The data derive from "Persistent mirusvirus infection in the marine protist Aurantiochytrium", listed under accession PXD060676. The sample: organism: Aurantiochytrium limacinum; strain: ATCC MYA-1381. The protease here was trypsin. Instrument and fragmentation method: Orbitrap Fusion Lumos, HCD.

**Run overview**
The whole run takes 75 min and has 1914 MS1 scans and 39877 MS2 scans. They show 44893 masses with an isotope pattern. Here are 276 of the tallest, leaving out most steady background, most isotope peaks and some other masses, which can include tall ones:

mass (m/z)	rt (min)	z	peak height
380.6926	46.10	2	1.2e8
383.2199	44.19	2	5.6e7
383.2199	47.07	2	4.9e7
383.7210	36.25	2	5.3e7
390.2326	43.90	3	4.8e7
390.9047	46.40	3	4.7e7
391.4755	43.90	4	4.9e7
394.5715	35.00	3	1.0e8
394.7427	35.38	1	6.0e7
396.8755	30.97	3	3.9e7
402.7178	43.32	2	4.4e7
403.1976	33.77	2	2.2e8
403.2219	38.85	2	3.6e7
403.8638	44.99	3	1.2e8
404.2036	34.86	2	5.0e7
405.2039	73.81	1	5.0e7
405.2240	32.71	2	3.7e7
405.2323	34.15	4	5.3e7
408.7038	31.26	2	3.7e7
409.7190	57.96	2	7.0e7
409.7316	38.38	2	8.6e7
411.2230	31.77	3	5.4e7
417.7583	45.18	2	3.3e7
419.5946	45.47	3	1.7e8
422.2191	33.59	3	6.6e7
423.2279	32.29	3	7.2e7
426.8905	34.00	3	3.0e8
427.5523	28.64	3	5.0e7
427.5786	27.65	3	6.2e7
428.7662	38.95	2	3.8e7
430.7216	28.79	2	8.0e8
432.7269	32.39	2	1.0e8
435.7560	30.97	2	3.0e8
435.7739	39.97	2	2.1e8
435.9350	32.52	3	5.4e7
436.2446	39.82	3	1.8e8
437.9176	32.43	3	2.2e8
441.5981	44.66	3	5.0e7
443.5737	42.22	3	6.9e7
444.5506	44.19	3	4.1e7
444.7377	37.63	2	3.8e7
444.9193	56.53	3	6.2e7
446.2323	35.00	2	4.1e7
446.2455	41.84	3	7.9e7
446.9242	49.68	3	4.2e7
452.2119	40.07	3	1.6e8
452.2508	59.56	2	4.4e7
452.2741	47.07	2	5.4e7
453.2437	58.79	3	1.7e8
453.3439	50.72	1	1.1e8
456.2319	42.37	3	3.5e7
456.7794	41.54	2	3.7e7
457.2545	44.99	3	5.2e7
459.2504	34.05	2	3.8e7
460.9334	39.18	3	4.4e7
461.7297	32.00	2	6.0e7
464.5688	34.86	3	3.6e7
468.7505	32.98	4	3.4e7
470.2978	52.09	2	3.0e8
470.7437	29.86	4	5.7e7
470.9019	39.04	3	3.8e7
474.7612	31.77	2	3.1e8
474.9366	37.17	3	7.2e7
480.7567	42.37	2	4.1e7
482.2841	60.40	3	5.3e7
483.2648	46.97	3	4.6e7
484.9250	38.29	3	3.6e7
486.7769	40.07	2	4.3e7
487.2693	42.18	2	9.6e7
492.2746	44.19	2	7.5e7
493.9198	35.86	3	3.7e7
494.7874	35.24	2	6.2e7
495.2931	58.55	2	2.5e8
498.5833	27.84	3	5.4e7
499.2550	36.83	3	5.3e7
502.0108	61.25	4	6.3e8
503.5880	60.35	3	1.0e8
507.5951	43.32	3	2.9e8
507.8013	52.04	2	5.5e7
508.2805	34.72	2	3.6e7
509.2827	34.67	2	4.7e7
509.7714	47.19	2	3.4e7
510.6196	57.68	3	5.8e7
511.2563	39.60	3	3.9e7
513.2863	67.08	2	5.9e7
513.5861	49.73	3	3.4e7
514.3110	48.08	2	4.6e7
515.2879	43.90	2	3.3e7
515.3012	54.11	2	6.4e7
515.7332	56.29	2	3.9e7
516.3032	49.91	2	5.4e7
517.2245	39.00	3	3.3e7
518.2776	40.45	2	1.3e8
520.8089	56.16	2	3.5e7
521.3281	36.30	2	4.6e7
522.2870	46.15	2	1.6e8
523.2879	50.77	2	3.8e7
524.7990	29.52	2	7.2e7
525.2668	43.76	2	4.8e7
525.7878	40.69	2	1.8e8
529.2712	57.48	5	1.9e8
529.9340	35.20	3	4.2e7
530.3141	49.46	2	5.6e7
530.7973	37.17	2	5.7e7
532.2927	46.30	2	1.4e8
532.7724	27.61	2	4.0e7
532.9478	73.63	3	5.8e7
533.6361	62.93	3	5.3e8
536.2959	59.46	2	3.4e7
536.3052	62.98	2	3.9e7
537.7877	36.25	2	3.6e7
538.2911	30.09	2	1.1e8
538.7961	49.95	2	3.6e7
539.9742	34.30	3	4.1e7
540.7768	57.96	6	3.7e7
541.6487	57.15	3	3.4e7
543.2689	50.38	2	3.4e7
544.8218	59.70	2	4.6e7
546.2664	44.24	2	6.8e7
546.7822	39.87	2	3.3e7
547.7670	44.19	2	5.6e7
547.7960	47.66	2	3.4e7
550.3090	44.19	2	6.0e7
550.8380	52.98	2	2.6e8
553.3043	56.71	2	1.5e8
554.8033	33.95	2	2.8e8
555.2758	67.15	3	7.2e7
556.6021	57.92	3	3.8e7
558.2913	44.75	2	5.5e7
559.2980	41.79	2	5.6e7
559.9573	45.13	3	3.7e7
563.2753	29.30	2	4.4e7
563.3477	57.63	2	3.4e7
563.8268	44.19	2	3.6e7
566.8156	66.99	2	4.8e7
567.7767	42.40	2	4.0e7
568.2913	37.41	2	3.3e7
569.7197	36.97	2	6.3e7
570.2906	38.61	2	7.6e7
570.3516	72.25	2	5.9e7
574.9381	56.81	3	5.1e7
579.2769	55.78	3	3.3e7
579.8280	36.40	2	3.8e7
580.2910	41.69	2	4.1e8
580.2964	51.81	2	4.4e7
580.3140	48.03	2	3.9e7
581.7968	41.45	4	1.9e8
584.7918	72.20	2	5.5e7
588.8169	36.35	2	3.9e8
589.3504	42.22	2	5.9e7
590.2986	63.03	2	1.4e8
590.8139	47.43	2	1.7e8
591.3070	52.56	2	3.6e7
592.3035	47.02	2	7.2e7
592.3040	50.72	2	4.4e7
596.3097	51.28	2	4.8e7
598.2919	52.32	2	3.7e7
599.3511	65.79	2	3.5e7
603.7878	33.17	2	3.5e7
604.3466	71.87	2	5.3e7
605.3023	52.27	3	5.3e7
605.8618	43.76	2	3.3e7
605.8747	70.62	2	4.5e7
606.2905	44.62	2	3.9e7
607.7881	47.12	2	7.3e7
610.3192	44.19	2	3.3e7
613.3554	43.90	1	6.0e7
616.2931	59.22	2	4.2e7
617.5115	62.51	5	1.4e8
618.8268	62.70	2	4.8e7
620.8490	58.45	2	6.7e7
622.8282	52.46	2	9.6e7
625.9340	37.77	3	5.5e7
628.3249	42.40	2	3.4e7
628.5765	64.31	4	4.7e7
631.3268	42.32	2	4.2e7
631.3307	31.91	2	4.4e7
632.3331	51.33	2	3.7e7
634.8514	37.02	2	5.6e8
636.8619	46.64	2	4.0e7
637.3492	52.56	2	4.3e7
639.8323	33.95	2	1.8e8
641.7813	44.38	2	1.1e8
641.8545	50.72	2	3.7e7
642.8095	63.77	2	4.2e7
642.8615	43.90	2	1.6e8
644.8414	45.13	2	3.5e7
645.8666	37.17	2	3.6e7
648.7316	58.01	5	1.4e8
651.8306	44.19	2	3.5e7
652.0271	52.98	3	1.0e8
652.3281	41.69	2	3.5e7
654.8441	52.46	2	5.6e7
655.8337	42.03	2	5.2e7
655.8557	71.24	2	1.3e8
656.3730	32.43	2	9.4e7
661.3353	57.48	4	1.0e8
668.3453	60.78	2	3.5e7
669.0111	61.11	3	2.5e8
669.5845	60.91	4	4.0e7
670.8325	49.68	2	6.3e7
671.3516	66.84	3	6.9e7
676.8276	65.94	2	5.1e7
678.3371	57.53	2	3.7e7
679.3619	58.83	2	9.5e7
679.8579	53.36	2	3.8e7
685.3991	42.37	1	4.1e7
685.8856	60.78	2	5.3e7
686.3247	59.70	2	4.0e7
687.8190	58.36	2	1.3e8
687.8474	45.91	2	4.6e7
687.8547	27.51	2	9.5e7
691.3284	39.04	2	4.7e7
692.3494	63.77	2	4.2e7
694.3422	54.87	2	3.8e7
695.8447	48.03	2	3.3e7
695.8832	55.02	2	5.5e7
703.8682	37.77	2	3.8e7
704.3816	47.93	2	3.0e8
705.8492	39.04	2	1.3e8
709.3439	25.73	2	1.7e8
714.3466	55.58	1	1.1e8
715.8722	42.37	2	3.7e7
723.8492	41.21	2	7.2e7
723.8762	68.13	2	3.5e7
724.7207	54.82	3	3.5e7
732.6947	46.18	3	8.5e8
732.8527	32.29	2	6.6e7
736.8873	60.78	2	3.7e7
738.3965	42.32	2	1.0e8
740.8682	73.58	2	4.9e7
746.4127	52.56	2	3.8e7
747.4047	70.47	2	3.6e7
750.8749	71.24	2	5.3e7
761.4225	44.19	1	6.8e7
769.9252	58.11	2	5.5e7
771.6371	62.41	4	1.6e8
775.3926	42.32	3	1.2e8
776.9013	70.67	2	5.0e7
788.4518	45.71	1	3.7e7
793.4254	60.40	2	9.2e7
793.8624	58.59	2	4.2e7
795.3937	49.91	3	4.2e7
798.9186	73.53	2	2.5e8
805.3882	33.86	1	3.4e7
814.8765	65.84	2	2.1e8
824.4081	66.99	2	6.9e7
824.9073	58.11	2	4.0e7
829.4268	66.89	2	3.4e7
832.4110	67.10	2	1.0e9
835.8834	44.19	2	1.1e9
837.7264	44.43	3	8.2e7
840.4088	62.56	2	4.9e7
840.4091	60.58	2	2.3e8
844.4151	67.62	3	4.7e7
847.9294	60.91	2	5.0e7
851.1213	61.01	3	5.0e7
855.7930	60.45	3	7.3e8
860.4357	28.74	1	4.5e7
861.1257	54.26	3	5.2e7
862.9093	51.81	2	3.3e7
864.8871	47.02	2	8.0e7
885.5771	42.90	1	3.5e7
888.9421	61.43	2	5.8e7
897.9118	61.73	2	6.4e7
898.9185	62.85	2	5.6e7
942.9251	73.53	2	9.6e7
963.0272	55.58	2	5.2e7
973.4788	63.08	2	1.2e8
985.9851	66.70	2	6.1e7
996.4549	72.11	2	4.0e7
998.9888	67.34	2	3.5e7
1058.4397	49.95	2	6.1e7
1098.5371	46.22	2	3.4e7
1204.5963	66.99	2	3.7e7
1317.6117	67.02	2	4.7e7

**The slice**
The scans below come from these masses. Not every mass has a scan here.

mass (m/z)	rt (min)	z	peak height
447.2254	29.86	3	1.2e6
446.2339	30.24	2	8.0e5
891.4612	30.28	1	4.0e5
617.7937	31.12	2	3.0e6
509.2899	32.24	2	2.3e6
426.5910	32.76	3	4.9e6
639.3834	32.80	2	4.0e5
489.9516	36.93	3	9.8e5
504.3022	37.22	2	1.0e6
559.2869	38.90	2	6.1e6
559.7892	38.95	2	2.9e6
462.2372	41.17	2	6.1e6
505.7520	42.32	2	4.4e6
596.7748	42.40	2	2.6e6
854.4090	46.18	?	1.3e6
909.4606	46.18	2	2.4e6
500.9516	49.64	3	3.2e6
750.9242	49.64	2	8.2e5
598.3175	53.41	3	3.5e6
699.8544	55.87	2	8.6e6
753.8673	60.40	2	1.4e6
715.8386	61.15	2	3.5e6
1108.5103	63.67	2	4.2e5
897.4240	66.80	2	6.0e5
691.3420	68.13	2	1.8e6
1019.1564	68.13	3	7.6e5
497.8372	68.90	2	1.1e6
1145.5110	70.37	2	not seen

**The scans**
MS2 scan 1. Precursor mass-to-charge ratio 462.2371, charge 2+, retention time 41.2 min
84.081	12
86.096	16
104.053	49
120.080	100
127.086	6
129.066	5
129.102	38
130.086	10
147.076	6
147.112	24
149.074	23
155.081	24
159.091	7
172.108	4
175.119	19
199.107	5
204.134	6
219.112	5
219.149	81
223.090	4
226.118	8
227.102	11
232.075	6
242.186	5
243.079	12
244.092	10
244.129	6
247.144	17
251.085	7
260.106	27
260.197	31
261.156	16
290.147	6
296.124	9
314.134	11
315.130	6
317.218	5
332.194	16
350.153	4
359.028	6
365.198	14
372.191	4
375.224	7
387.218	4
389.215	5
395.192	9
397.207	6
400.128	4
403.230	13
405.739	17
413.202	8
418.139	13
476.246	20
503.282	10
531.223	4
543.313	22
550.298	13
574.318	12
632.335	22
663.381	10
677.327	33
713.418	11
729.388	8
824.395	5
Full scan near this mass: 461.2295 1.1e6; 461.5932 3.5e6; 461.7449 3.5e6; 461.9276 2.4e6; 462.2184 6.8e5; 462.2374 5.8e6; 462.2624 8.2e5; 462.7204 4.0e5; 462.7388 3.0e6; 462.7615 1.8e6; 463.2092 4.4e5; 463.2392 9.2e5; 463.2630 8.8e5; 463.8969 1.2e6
Assigned peaks: imm(K-NH3) 84.08 | imm(L/I) 86.10 | imm(F) 120.08 | y1-H2O 129.10 | y1-NH3 130.09 | y1 147.11 | a2 219.15 | int. CAG 232.08 | y2-H2O 242.19 | int. GAD 244.09 | b2 247.14 | y2 260.20 | int. AGAD 315.13 | b3 350.15 | y3 375.22 | y5 503.28 | y6 574.32 | y7 677.33 | y8 824.40
Sequences that fit:
- VFCAGADLK - almost certain, 99%

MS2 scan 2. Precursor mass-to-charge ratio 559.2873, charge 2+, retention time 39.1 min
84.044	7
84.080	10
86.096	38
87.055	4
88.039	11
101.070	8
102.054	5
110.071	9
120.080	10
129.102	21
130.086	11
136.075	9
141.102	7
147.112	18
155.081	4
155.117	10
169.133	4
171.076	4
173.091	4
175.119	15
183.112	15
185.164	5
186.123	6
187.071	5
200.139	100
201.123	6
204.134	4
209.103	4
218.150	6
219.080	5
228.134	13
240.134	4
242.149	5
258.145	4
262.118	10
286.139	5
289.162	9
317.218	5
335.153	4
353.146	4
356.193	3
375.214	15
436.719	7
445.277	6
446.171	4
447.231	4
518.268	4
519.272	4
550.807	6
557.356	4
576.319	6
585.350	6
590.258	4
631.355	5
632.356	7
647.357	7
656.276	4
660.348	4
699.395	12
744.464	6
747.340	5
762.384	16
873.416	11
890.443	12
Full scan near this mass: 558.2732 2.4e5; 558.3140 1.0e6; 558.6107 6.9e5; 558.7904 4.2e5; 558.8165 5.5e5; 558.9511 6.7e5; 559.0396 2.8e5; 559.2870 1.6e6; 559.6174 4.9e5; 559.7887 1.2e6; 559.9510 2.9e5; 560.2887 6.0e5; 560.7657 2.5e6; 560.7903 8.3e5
Assigned peaks: imm(Q-NH3) 84.04 | imm(K-NH3) 84.08 | imm(L/I) 86.10 | a1 87.06 | imm(D) 88.04 | imm(Q) 101.07 | y1-H2O 129.10 | y1-NH3 130.09 | y1 147.11 | int. DA 187.07 | a2 200.14 | y2-NH3 201.12 | y2 218.15 | b2 228.13 | int. IQ 242.15 | y3 317.22 | b3 356.19 | y8-H2O 2+ 436.72 | y4 445.28 | int. QDAM 446.17 | y5 576.32 | y6 647.36 | b6-NH3 656.28 | y7 762.38 | y8-NH3 873.42 | y8 890.44
Sequences that fit:
- NIQDAMQVAK - almost certain, 99%

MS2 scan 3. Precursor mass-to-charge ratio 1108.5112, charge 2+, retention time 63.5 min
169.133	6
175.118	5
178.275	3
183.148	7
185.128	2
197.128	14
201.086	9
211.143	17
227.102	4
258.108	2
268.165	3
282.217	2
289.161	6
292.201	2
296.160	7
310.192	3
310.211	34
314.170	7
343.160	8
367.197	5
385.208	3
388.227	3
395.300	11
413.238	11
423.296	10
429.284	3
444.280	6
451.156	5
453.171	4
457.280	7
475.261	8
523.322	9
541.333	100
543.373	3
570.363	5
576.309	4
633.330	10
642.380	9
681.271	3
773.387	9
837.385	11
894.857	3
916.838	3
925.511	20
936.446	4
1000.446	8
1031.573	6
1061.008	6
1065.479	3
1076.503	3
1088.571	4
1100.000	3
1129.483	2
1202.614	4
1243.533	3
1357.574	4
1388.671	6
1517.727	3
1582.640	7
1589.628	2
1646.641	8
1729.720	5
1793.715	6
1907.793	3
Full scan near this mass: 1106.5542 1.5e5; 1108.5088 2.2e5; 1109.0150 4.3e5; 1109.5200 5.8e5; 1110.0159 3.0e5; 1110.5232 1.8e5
Assigned peaks: y1 175.12 | a2 183.15 | b2 211.14 | a3 282.22 | y2 289.16 | b3-H2O 292.20 | b3 310.21 | y3 388.23 | a4 395.30 | b4 423.30 | int. PVIF 457.28 | y4 475.26 | b5 570.36 | y5 576.31 | y6 633.33
Sequences that fit:
- LPVIFACENN[+0.9840]EYGMGTSVNR picked at isotope +1 - about even, 45%
- LPVIFACEN[+0.9840]NEYGMGTSVNR picked at isotope +1 - about even, 40%

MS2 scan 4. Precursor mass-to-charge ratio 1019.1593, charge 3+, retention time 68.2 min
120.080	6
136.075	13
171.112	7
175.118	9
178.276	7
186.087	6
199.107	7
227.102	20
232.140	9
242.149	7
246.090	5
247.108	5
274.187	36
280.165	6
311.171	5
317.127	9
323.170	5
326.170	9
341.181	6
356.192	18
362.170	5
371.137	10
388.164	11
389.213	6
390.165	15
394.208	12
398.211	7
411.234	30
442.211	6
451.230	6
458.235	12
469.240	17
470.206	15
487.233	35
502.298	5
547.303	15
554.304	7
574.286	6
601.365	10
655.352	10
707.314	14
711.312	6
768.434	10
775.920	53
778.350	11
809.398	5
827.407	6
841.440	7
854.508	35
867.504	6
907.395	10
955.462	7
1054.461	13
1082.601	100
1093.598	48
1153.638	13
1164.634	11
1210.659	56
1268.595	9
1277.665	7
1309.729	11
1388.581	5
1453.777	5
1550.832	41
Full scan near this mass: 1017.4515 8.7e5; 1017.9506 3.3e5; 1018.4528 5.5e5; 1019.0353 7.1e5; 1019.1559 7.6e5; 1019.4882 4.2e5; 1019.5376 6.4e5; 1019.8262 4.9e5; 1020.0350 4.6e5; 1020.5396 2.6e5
Assigned peaks: imm(F) 120.08 | imm(Y) 136.08 | b2-H2O 247.11 | y4 398.21 | y11 2+ 547.30 | y6 554.30 | y7 655.35 | y8 768.43 | y9 867.50 | y11 1093.60 | y12 1164.63 | b13 1388.58
Sequences that fit:
- YTEGTQAQTFCGTPEYLAPEVITGVGHGK picked at isotope +1 - highly likely, 90%

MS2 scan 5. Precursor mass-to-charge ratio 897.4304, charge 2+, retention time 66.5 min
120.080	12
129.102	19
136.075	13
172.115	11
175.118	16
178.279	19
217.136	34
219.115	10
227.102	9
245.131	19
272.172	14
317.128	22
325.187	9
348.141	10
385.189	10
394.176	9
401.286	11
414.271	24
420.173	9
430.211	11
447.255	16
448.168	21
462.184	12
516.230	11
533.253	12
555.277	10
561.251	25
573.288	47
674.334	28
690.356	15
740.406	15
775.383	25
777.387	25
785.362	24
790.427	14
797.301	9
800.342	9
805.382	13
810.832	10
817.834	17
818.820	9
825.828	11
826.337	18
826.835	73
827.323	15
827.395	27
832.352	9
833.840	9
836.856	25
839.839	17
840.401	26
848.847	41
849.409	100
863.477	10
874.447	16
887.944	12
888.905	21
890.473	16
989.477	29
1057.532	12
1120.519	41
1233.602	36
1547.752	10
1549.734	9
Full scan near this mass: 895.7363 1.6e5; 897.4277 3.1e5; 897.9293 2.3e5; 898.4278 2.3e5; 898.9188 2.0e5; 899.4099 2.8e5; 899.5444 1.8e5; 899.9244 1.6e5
Assigned peaks: y1-H2O 129.10 | a2 217.14 | b2 245.13 | int. CGGV 317.13 | b3 348.14 | b5 462.18 | y5-H2O 555.28 | b6 561.25 | y5 573.29 | b7 674.33 | y7 775.38 | b8 805.38 | y8 874.45 | y9 989.48 | b11 1120.52 | y11 1233.60 | y15 1549.73
Sequences that fit:
- MLCGGVIMDVTTPEEAK - almost certain, 99%

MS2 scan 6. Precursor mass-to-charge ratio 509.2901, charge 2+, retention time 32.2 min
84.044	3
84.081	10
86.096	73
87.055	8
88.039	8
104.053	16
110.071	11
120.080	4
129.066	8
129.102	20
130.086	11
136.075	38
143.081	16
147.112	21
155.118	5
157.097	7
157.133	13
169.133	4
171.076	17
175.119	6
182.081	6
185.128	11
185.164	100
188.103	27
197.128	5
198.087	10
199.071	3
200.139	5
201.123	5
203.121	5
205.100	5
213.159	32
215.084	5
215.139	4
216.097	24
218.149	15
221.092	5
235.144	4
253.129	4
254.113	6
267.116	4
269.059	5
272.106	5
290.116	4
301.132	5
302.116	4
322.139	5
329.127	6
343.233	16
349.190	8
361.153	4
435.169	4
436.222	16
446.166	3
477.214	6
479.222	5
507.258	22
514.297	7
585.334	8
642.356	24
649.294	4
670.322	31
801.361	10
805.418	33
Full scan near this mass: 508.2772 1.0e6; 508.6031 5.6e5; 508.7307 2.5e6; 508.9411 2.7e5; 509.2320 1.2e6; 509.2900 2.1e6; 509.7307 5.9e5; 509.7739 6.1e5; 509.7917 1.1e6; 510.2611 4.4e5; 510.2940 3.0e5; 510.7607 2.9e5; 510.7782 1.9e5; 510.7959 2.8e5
Assigned peaks: imm(K-NH3) 84.08 | imm(L/I) 86.10 | imm(N) 87.06 | int. GA 129.07 | y1-H2O 129.10 | y1-NH3 130.09 | imm(Y) 136.08 | y1 147.11 | int. PV-CO 169.13 | a2 185.16 | int. PV 197.13 | b2 213.16 | int. YG 221.09 | y3 343.23 | y5 514.30 | y6 585.33 | y7 642.36 | y8 805.42
Sequences that fit:
- IVYGAGNPVK - almost certain, 99%

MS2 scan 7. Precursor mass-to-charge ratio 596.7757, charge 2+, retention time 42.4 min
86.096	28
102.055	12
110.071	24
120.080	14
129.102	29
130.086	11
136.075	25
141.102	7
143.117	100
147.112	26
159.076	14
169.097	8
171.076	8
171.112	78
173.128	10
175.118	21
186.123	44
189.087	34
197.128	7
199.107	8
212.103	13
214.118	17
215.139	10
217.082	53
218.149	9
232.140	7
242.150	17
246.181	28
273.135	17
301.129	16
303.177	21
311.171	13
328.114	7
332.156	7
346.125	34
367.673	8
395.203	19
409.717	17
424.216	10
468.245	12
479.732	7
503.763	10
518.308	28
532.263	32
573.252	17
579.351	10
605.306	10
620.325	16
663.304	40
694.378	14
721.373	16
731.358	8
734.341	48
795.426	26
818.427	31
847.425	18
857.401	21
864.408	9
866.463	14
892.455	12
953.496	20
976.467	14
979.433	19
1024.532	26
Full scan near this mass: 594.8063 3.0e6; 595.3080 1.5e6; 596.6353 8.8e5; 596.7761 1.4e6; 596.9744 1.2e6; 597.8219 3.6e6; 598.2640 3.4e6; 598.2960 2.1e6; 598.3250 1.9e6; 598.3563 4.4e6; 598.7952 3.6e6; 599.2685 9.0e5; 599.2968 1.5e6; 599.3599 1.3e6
Assigned peaks: imm(L/I) 86.10 | imm(E) 102.06 | imm(H) 110.07 | imm(Y) 136.08 | y1 175.12 | a2 189.09 | b2 217.08 | y2 232.14 | b3-H2O 328.11 | y5 2+ 332.16 | b3 346.13 | y6 2+ 367.67 | y3 395.20 | y7 2+ 424.22 | y8-H2O 2+ 479.73 | y4 532.26 | y5 663.30 | y6 734.34 | y7 847.43 | y8 976.47
Sequences that fit:
- SEELAMHYGR - almost certain, 99%

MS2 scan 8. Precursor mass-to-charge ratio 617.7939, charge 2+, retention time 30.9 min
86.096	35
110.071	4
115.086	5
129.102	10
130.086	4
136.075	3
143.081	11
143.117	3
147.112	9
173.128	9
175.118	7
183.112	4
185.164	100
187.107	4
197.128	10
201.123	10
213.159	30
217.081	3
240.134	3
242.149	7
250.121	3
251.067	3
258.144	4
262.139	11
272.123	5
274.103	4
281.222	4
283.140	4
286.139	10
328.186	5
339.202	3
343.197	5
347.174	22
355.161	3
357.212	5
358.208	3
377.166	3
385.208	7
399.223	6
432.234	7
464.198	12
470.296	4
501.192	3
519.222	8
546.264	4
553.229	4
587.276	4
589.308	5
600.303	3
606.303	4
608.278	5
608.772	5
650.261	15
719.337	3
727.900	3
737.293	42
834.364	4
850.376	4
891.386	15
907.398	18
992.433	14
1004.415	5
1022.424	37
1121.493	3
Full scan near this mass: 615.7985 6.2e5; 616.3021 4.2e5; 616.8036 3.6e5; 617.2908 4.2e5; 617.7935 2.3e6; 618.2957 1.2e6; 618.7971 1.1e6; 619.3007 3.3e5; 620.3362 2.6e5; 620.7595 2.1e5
Assigned peaks: a2 115.09 | y1-H2O 129.10 | y1-NH3 130.09 | b2 143.08 | y1 147.11 | int. VTG-H2O 240.13 | b3 242.15 | y2 250.12 | int. VTG 258.14 | int. VGD 272.12 | int. TGD 274.10 | b4 343.20 | y3 347.17 | y5 519.22 | precursor-NH3 2+ 608.77 | y7 719.34 | y8 834.36 | y9 891.39 | y10 992.43
Sequences that fit:
- AAVTGDTVGDPCK picked at isotope +1 - almost certain, 99%

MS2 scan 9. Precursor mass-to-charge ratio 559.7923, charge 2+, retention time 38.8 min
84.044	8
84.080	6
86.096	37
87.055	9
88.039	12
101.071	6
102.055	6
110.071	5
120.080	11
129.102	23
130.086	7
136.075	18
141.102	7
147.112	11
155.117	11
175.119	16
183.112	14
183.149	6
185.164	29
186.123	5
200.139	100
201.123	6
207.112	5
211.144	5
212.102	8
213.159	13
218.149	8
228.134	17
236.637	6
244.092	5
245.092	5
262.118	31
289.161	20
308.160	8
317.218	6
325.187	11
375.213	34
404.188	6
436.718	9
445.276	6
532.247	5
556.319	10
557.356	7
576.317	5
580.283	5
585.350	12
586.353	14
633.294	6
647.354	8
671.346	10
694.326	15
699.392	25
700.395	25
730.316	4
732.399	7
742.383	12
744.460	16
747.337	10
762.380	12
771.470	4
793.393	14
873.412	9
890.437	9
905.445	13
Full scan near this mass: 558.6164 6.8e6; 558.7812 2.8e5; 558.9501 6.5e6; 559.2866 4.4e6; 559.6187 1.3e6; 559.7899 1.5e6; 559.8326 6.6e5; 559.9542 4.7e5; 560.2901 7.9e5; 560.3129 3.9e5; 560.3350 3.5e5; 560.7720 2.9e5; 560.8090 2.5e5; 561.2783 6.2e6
Assigned peaks: imm(Q-NH3) 84.04 | imm(K-NH3) 84.08 | imm(L/I) 86.10 | a1 87.06 | imm(D) 88.04 | imm(Q) 101.07 | y1-H2O 129.10 | y1-NH3 130.09 | y1 147.11 | a2 200.14 | y2-NH3 201.12 | y2 218.15 | b2 228.13 | y3 317.22 | y8-H2O 2+ 436.72 | y4 445.28 | y5 576.32 | y6 647.35 | y7 762.38 | y8-NH3 873.41 | y8 890.44
Sequences that fit:
- NIQDAMQVAK picked at isotope +1 - highly likely, 90%

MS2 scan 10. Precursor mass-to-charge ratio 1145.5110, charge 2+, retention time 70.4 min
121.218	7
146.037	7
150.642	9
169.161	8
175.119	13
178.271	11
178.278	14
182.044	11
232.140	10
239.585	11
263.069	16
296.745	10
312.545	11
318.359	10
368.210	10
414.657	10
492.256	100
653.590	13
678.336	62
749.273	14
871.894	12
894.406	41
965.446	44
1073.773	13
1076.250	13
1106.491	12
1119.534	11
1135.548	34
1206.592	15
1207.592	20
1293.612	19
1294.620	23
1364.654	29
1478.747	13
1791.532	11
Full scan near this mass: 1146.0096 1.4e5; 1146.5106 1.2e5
Assigned peaks: y1 175.12 | y2 232.14 | b2 263.07 | y4 492.26 | y5 678.34 | b7-CH4SO 749.27 | y7 894.41 | y8 965.45 | y10 1135.55 | y11 1206.59 | y11 isotope 1207.59 | y12 1293.61 | y12 isotope 1294.62 | y13 1364.65
Sequences that fit:
- DM[+15.9949]ANDSYLASAGIASEWPYGR - almost certain, 99%

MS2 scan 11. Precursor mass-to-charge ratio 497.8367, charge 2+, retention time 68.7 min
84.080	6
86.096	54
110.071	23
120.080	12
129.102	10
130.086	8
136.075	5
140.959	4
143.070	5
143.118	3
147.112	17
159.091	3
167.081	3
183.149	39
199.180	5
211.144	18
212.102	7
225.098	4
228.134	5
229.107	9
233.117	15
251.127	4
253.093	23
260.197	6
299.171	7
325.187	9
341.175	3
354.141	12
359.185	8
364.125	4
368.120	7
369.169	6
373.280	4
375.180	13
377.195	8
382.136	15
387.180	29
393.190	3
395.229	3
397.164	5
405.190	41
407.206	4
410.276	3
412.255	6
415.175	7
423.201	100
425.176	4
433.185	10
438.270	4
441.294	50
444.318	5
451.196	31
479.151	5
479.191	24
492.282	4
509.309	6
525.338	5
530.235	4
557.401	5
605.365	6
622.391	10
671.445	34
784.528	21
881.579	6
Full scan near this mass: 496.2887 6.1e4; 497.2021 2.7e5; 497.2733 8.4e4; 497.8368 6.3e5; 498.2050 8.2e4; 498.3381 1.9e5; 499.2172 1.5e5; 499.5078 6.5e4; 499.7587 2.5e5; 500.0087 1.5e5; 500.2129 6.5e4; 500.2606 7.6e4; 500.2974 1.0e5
Assigned peaks: imm(K-NH3) 84.08 | imm(L/I) 86.10 | y1-H2O 129.10 | y1-NH3 130.09 | y1 147.11 | a2 183.15 | b2 211.14 | y2 260.20 | int. NLA 299.17 | int. PLN 325.19 | y3 373.28 | a4 410.28 | int. LNLA 412.26 | b4 438.27 | y8 2+ 441.29 | y4 444.32 | int. PLNLA 509.31 | y5 557.40 | b6-NH3 605.37 | b6 622.39 | y6 671.45 | y7 784.53 | y8 881.58
Sequences that fit:
- IPLNLALLK - almost certain, 99%

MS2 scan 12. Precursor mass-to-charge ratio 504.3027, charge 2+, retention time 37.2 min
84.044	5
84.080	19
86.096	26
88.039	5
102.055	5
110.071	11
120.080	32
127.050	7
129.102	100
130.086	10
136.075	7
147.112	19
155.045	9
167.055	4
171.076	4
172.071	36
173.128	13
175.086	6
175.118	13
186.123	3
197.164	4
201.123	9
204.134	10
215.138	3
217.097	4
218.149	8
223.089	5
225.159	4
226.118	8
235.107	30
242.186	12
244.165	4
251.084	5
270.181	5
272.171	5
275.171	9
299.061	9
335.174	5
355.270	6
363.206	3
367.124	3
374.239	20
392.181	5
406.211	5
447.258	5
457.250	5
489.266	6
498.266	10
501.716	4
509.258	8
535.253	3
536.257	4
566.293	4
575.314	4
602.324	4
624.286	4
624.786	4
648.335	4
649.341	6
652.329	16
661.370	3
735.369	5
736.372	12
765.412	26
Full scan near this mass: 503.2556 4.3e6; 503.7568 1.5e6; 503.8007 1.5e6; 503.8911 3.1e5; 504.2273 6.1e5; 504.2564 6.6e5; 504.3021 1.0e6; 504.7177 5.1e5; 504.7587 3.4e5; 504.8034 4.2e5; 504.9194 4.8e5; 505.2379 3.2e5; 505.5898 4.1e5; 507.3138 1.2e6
Assigned peaks: imm(K-NH3) 84.08 | imm(L/I) 86.10 | imm(D) 88.04 | y1-H2O 129.10 | y1-NH3 130.09 | imm(Y) 136.08 | y1 147.11 | y2-NH3 201.12 | y2 218.15 | b2-NH3 225.16 | b2 242.19 | y3 275.17 | b3 355.27 | y4 374.24 | int. IYD 392.18 | y8 2+ 447.26 | y5 489.27 | y6 652.33 | y7 765.41
Sequences that fit:
- LKIYDVGAK picked at isotope +1 - almost certain, 99%

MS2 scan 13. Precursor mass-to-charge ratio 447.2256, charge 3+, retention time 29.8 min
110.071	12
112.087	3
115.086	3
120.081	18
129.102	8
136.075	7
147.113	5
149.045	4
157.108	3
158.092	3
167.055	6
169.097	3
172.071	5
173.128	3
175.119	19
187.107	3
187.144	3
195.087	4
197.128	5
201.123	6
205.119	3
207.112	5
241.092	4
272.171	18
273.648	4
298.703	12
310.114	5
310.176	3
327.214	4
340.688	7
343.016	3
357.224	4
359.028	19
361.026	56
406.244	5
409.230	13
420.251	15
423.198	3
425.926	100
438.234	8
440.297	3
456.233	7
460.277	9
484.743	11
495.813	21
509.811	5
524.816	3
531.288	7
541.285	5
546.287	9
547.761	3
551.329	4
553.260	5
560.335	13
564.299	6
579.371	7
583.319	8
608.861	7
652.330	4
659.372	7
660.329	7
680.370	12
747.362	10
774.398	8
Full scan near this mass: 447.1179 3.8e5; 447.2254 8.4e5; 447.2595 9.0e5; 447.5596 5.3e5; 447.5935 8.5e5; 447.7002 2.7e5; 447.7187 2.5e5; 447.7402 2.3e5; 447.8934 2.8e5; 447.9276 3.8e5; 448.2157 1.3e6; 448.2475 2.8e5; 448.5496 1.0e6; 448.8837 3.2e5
Assigned peaks: imm(H) 110.07 | imm(R-NH3) 112.09 | y1-H2O 157.11 | y1-NH3 158.09 | b2 172.07 | y1 175.12 | y3 2+ 205.12 | b3-H2O 241.09 | y2 272.17 | y4 2+ 273.65 | int. GHD 310.11 | y3 409.23 | int. LGHD 423.20 | y7 2+ 456.23 | y8 2+ 484.74 | y9 2+ 541.29 | y4 546.29 | y5 659.37 | y6 774.40
Sequences that fit:
- NGSLGHDIHHPR - almost certain, 99%

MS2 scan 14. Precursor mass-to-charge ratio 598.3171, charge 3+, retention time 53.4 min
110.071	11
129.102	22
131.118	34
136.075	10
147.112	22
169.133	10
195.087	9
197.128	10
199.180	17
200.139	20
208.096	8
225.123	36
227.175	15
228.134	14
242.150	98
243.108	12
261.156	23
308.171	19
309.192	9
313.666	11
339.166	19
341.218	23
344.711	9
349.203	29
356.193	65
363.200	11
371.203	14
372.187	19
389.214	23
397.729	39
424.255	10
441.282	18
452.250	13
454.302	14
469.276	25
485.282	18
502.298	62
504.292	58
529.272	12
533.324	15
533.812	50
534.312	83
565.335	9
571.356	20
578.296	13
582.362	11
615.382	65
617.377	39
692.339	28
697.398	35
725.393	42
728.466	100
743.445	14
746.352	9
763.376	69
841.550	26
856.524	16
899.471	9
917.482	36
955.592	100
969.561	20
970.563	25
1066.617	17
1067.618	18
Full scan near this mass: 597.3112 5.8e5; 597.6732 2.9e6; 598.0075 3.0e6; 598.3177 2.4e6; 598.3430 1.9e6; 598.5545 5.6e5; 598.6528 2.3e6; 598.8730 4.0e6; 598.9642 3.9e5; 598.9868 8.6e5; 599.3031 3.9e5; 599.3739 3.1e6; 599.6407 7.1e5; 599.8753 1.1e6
Assigned peaks: imm(H) 110.07 | y1-H2O 129.10 | y1 147.11 | b2 195.09 | b3 308.17 | b6 2+ 309.19 | b7 2+ 344.71 | b5 504.29 | y6 578.30 | b6 617.38 | y7 692.34 | y8-NH3 746.35 | y8 763.38 | b10-H2O 899.47 | b10 917.48
Sequences that fit:
- HGIPVIADGGIANSGCAIK - almost certain, 99%

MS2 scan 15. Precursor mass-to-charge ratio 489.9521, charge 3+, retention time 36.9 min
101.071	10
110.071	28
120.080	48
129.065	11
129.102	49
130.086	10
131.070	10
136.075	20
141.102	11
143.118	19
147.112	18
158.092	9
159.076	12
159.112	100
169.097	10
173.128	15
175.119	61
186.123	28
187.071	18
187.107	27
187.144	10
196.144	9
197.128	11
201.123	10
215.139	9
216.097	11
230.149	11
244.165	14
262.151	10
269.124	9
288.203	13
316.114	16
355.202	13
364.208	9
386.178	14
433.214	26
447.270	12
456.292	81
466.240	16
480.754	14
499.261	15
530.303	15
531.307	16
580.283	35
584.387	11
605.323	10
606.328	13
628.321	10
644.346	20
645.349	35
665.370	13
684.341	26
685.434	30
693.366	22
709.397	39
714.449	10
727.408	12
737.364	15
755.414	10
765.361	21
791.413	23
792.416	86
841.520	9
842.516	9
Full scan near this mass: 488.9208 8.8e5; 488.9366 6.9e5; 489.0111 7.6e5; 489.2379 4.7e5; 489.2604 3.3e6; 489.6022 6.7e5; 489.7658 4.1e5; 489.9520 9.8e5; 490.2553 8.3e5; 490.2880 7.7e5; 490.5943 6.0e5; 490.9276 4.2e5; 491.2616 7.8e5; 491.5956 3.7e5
Assigned peaks: imm(Q) 101.07 | y1-NH3 158.09 | y1 175.12 | y2 288.20 | b3 386.18 | y4 456.29 | b4 499.26 | y5 584.39 | b6 684.34 | y6 685.43 | y8 841.52 | y8 isotope 842.52
Sequences that fit:
- RDNIQGVTKPAIR - almost certain, 99%

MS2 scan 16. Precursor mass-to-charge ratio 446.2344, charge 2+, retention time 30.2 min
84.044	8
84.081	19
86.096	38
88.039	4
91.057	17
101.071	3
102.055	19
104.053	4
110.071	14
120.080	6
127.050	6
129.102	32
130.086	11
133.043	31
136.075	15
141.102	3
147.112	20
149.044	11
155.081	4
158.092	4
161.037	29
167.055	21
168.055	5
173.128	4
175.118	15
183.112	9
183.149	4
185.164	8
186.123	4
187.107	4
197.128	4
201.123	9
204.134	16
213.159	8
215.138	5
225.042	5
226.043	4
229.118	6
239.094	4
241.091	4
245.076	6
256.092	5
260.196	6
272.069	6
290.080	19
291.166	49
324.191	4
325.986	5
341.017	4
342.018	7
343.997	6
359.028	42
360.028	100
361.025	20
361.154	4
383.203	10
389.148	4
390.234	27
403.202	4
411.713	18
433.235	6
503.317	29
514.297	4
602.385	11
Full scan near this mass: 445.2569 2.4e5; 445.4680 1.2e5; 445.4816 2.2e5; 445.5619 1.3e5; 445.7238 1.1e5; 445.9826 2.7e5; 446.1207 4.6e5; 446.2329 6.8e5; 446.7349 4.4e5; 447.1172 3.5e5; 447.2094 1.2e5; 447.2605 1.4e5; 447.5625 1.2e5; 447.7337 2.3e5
Assigned peaks: imm(E-H2O) 84.04 | imm(K-NH3) 84.08 | imm(L/I) 86.10 | imm(E) 102.06 | y1-H2O 129.10 | y1-NH3 130.09 | a2 133.04 | y1 147.11 | b2 161.04 | y2-H2O 186.12 | y2-NH3 187.11 | y2 204.13 | b3-H2O 272.07 | b3 290.08 | y3 291.17 | a4 361.15 | b4 389.15 | y4 390.23 | y5 503.32 | y6 602.39
Sequences that fit:
- GCEVIVSGK - almost certain, 99%

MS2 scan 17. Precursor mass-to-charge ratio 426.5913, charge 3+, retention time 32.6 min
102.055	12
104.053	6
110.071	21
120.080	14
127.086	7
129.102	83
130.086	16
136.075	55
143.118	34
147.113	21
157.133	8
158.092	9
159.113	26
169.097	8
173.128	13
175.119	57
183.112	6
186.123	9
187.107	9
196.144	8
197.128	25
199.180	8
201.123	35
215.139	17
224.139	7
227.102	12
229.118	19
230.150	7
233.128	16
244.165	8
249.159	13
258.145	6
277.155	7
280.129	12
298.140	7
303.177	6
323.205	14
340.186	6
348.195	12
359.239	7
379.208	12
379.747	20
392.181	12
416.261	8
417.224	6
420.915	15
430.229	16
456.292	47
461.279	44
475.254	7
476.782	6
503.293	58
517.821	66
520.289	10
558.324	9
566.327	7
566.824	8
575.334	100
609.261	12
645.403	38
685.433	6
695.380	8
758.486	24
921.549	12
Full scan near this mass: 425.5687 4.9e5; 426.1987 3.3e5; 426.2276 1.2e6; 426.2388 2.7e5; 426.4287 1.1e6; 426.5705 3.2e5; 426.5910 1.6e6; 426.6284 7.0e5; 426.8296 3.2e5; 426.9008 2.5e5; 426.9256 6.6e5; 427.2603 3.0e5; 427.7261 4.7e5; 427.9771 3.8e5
Assigned peaks: imm(Y) 136.08 | y1-NH3 158.09 | int. SI-CO 173.13 | y1 175.12 | int. SI-H2O 183.11 | int. SI 201.12 | b2-NH3 227.10 | int. DL 229.12 | int. K[+14.0157]S 230.15 | int. LY-CO 249.16 | int. LY 277.16 | y2 303.18 | y5 2+ 323.21 | b3-NH3 340.19 | y6 2+ 379.75 | int. DLY 392.18 | y3 416.26 | precursor-NH3 3+ 420.92 | y7 2+ 461.28 | y4 503.29 | y8 2+ 517.82 | y9-H2O 2+ 566.33 | y9-NH3 2+ 566.82 | y9 2+ 575.33 | y5 645.40 | y6 758.49 | y7 921.55
Sequences that fit:
- KDLYLK[+14.0157]SIQR - highly likely, 90%

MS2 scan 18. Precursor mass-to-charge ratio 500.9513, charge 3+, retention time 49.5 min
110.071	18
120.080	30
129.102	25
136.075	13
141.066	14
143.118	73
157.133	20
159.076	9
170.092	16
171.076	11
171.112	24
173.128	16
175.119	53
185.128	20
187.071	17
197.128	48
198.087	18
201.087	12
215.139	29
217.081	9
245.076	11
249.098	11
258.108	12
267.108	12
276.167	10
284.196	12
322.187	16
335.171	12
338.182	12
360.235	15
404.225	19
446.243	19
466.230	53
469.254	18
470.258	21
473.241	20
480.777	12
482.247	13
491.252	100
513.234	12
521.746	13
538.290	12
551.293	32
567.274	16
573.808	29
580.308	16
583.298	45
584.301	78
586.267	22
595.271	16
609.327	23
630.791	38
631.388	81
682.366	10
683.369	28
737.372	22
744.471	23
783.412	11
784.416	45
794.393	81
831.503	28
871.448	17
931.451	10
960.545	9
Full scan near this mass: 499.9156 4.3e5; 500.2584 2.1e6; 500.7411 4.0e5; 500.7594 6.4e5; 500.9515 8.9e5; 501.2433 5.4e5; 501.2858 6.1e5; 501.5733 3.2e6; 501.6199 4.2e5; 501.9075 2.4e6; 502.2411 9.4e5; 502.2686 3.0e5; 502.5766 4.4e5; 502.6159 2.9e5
Assigned peaks: a2 143.12 | b2 171.11 | y1 175.12 | int. AAD 258.11 | b3 284.20 | y3 360.24 | y9 2+ 480.78 | y10 2+ 538.29 | y11 2+ 573.81 | y12 2+ 609.33 | y6 631.39 | y7 744.47 | y8 831.50 | y9 960.55
Sequences that fit:
- GILAADESIGTIGKR - almost certain, 99%

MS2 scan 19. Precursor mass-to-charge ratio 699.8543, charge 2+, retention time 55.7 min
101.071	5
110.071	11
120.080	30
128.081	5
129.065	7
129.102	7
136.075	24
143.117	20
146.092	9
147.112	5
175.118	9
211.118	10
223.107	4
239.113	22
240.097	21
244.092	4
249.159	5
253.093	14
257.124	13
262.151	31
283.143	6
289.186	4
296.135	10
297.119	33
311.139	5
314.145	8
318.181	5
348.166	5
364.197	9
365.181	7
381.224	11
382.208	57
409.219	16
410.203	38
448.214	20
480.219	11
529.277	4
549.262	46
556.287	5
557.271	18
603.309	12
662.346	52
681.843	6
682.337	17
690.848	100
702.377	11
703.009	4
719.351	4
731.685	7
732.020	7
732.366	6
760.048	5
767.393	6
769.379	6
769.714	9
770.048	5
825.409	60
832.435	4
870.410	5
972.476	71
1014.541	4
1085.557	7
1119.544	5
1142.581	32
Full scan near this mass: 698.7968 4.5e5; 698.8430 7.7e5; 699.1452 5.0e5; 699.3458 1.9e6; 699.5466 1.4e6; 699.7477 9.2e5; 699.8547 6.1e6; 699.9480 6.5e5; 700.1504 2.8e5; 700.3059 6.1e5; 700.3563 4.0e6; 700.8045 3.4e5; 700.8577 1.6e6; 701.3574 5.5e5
Assigned peaks: a1 101.07 | imm(F) 120.08 | imm(Y) 136.08 | y1 175.12 | b2-H2O 239.11 | b2-NH3 240.10 | b2 257.12 | y2 262.15 | int. FY-CO 283.14 | b3-H2O 296.14 | b3-NH3 297.12 | int. FY 311.14 | b3 314.15 | int. GIF 318.18 | b4-H2O 409.22 | b4-NH3 410.20 | y4 448.21 | y5 549.26 | b5-H2O 556.29 | b5-NH3 557.27 | y6 662.35 | precursor-H2O 2+ 690.85 | b6-H2O 719.35 | y7 825.41 | b7-H2O 832.44 | y8 972.48 | y9 1085.56 | b10-H2O 1119.54 | y10 1142.58
Sequences that fit:
- QQGIFYITGESR - almost certain, 99%

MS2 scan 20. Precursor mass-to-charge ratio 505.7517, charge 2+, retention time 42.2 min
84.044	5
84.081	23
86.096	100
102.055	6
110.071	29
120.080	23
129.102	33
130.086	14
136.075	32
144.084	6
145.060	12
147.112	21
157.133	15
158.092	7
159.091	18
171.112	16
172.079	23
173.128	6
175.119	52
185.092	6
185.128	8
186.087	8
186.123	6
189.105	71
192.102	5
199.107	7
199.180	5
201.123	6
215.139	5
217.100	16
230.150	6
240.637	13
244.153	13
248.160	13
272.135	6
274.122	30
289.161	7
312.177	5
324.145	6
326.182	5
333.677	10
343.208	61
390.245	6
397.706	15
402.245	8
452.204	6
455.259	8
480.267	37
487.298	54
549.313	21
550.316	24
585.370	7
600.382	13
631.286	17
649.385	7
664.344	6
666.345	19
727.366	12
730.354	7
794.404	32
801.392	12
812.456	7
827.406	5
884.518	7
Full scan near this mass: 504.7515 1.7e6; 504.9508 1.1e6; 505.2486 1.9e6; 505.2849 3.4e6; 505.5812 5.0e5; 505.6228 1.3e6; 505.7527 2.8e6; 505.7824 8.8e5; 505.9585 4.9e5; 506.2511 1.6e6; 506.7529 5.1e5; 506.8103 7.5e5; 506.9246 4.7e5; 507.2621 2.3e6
Assigned peaks: imm(L/I) 86.10 | imm(H) 110.07 | y1-NH3 158.09 | imm(W) 159.09 | int. IG 171.11 | y1 175.12 | a2 189.11 | b2 217.10 | y4 2+ 240.64 | b3 274.12 | int. WH 324.15 | y3-NH3 326.18 | y5 2+ 333.68 | y3 343.21 | y7 2+ 397.71 | int. GAWH 452.20 | y4 480.27 | y5 666.35 | y7 794.40
Sequences that fit:
- CIGAWHPAR - almost certain, 99%

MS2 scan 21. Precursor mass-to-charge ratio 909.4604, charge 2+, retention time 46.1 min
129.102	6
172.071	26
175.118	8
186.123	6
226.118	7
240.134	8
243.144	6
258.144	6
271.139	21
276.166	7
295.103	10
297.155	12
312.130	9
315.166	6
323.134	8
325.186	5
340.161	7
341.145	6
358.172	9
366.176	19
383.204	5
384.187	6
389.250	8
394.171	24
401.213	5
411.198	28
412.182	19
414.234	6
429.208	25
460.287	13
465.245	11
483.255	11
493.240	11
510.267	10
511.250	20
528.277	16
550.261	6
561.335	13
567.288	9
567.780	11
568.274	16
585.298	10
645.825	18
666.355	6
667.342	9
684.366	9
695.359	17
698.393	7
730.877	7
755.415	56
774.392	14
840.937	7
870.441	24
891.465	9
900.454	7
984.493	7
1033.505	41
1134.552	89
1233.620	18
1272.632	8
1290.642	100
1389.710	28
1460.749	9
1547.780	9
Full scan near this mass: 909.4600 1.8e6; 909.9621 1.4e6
Assigned peaks: b2 172.07 | y1 175.12 | int. VSA-H2O 240.13 | a3 243.14 | int. VSA 258.14 | b3 271.14 | y2 276.17 | int. SAVG 315.17 | b4-H2O 340.16 | b4-NH3 341.15 | b4 358.17 | y3 389.25 | a5 401.21 | b5-H2O 411.20 | b5-NH3 412.18 | b5 429.21 | y4 460.29 | b6-H2O 510.27 | b6-NH3 511.25 | b6 528.28 | y5 561.34 | b7-H2O 567.29 | y10 2+ 567.78 | b7-NH3 568.27 | b7 585.30 | y12 2+ 645.83 | b8-H2O 666.36 | b8-NH3 667.34 | b8 684.37 | y13 2+ 695.36 | y6 698.39 | y14 2+ 730.88 | y7 755.42 | y15 2+ 774.39 | y8 870.44 | precursor-H2O 2+ 900.45 | y9 1033.51 | y10 1134.55 | y11 1233.62 | y12-H2O 1272.63 | y12 1290.64 | y13 1389.71 | y14 1460.75 | y15 1547.78
Sequences that fit:
- GNVSAVGVTYDGHTALTR - almost certain, 99%

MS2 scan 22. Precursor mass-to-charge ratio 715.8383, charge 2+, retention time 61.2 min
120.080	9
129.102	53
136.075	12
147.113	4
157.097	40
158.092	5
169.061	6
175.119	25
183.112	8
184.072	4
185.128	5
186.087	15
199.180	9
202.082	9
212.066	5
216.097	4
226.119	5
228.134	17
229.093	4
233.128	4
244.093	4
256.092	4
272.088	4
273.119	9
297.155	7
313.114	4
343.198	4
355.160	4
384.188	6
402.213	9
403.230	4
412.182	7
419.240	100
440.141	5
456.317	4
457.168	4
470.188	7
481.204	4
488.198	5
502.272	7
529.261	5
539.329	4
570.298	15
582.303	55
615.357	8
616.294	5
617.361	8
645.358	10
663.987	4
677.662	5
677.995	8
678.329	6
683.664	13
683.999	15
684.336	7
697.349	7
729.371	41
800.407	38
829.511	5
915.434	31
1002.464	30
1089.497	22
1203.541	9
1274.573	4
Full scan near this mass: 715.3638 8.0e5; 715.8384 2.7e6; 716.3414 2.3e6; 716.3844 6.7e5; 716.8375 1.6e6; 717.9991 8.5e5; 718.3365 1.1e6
Assigned peaks: imm(F) 120.08 | a2 129.10 | imm(Y) 136.08 | b2 157.10 | y1-NH3 158.09 | y1 175.12 | int. NS-H2O 184.07 | int. AN 186.09 | int. NS 202.08 | b3 228.13 | int. ANS 273.12 | y3-NH3 402.21 | b5-NH3 412.18 | y3 419.24 | y4 582.30 | y5 729.37 | y6 800.41 | y7 915.43 | y8 1002.46 | y9 1089.50 | y10 1203.54 | y11 1274.57
Sequences that fit:
- GVANSSDAFYPFR - almost certain, 99%

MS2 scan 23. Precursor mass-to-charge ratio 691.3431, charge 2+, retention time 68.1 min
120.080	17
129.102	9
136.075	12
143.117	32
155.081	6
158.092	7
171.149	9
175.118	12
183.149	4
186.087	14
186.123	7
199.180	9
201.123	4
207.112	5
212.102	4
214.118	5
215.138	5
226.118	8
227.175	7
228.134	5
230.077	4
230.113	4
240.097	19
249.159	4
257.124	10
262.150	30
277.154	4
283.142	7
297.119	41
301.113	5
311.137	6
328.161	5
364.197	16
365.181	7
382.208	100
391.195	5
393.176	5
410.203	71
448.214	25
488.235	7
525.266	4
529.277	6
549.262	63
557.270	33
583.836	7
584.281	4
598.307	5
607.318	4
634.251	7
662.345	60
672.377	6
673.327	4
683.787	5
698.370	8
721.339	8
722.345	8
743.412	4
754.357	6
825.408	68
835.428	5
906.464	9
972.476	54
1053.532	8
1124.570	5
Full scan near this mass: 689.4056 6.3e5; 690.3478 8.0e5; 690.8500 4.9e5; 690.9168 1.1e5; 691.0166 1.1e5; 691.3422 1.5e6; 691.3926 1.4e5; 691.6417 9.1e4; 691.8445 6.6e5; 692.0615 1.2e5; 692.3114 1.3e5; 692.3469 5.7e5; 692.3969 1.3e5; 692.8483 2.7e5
Relative to scan 19, the neutral mass is about 17.02 Da lighter. Shared peaks include scan 19's y1, y2, y4, y5, y6, y7 and y8. Shifted by that mass: scan 19's b2 to 240.10, b3 to 297.12.
Assigned peaks: imm(F) 120.08 | imm(Y) 136.08 | y1-NH3 158.09 | y1 175.12 | int. QG 186.09 | a2 212.10 | int. IT 215.14 | b2 240.10 | int. YI-CO 249.16 | y2 262.15 | int. YI 277.15 | int. FY-CO 283.14 | b3 297.12 | int. FY 311.14 | a4 382.21 | y3 391.20 | b4-NH3 393.18 | b4 410.20 | y4 448.21 | int. FYIT 525.27 | a5 529.28 | y5 549.26 | b5 557.27 | y6 662.35 | y7 825.41 | y8 972.48 | y10-H2O 1124.57
Sequences that fit:
- [-17.0265]-QQGIFYITGESR - almost certain, 99%

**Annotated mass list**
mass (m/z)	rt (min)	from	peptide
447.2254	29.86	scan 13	NGSLGHDIHHPR
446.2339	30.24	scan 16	GCEVIVSGK
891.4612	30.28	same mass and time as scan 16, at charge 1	GCEVIVSGK
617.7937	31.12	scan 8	AAVTGDTVGDPCK picked at isotope +1
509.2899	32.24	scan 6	IVYGAGNPVK
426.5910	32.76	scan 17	KDLYLK[+14.0157]SIQR
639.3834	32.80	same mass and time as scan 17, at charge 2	KDLYLK[+14.0157]SIQR
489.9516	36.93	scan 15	RDNIQGVTKPAIR
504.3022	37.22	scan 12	LKIYDVGAK picked at isotope +1
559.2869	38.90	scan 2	NIQDAMQVAK
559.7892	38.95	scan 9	NIQDAMQVAK picked at isotope +1
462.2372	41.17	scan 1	VFCAGADLK
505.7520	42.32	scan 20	CIGAWHPAR
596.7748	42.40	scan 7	SEELAMHYGR
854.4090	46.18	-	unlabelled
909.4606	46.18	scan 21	GNVSAVGVTYDGHTALTR
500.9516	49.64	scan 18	GILAADESIGTIGKR
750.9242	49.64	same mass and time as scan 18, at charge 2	GILAADESIGTIGKR
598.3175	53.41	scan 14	HGIPVIADGGIANSGCAIK
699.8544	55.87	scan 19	QQGIFYITGESR
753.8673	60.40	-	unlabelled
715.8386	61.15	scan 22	GVANSSDAFYPFR
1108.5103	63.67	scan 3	LPVIFACENN[+0.9840]EYGMGTSVNR picked at isotope +1 (uncertain)
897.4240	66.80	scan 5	MLCGGVIMDVTTPEEAK
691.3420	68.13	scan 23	[-17.0265]-QQGIFYITGESR
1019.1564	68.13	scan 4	YTEGTQAQTFCGTPEYLAPEVITGVGHGK picked at isotope +1
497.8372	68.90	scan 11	IPLNLALLK
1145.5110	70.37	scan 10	DM[+15.9949]ANDSYLASAGIASEWPYGR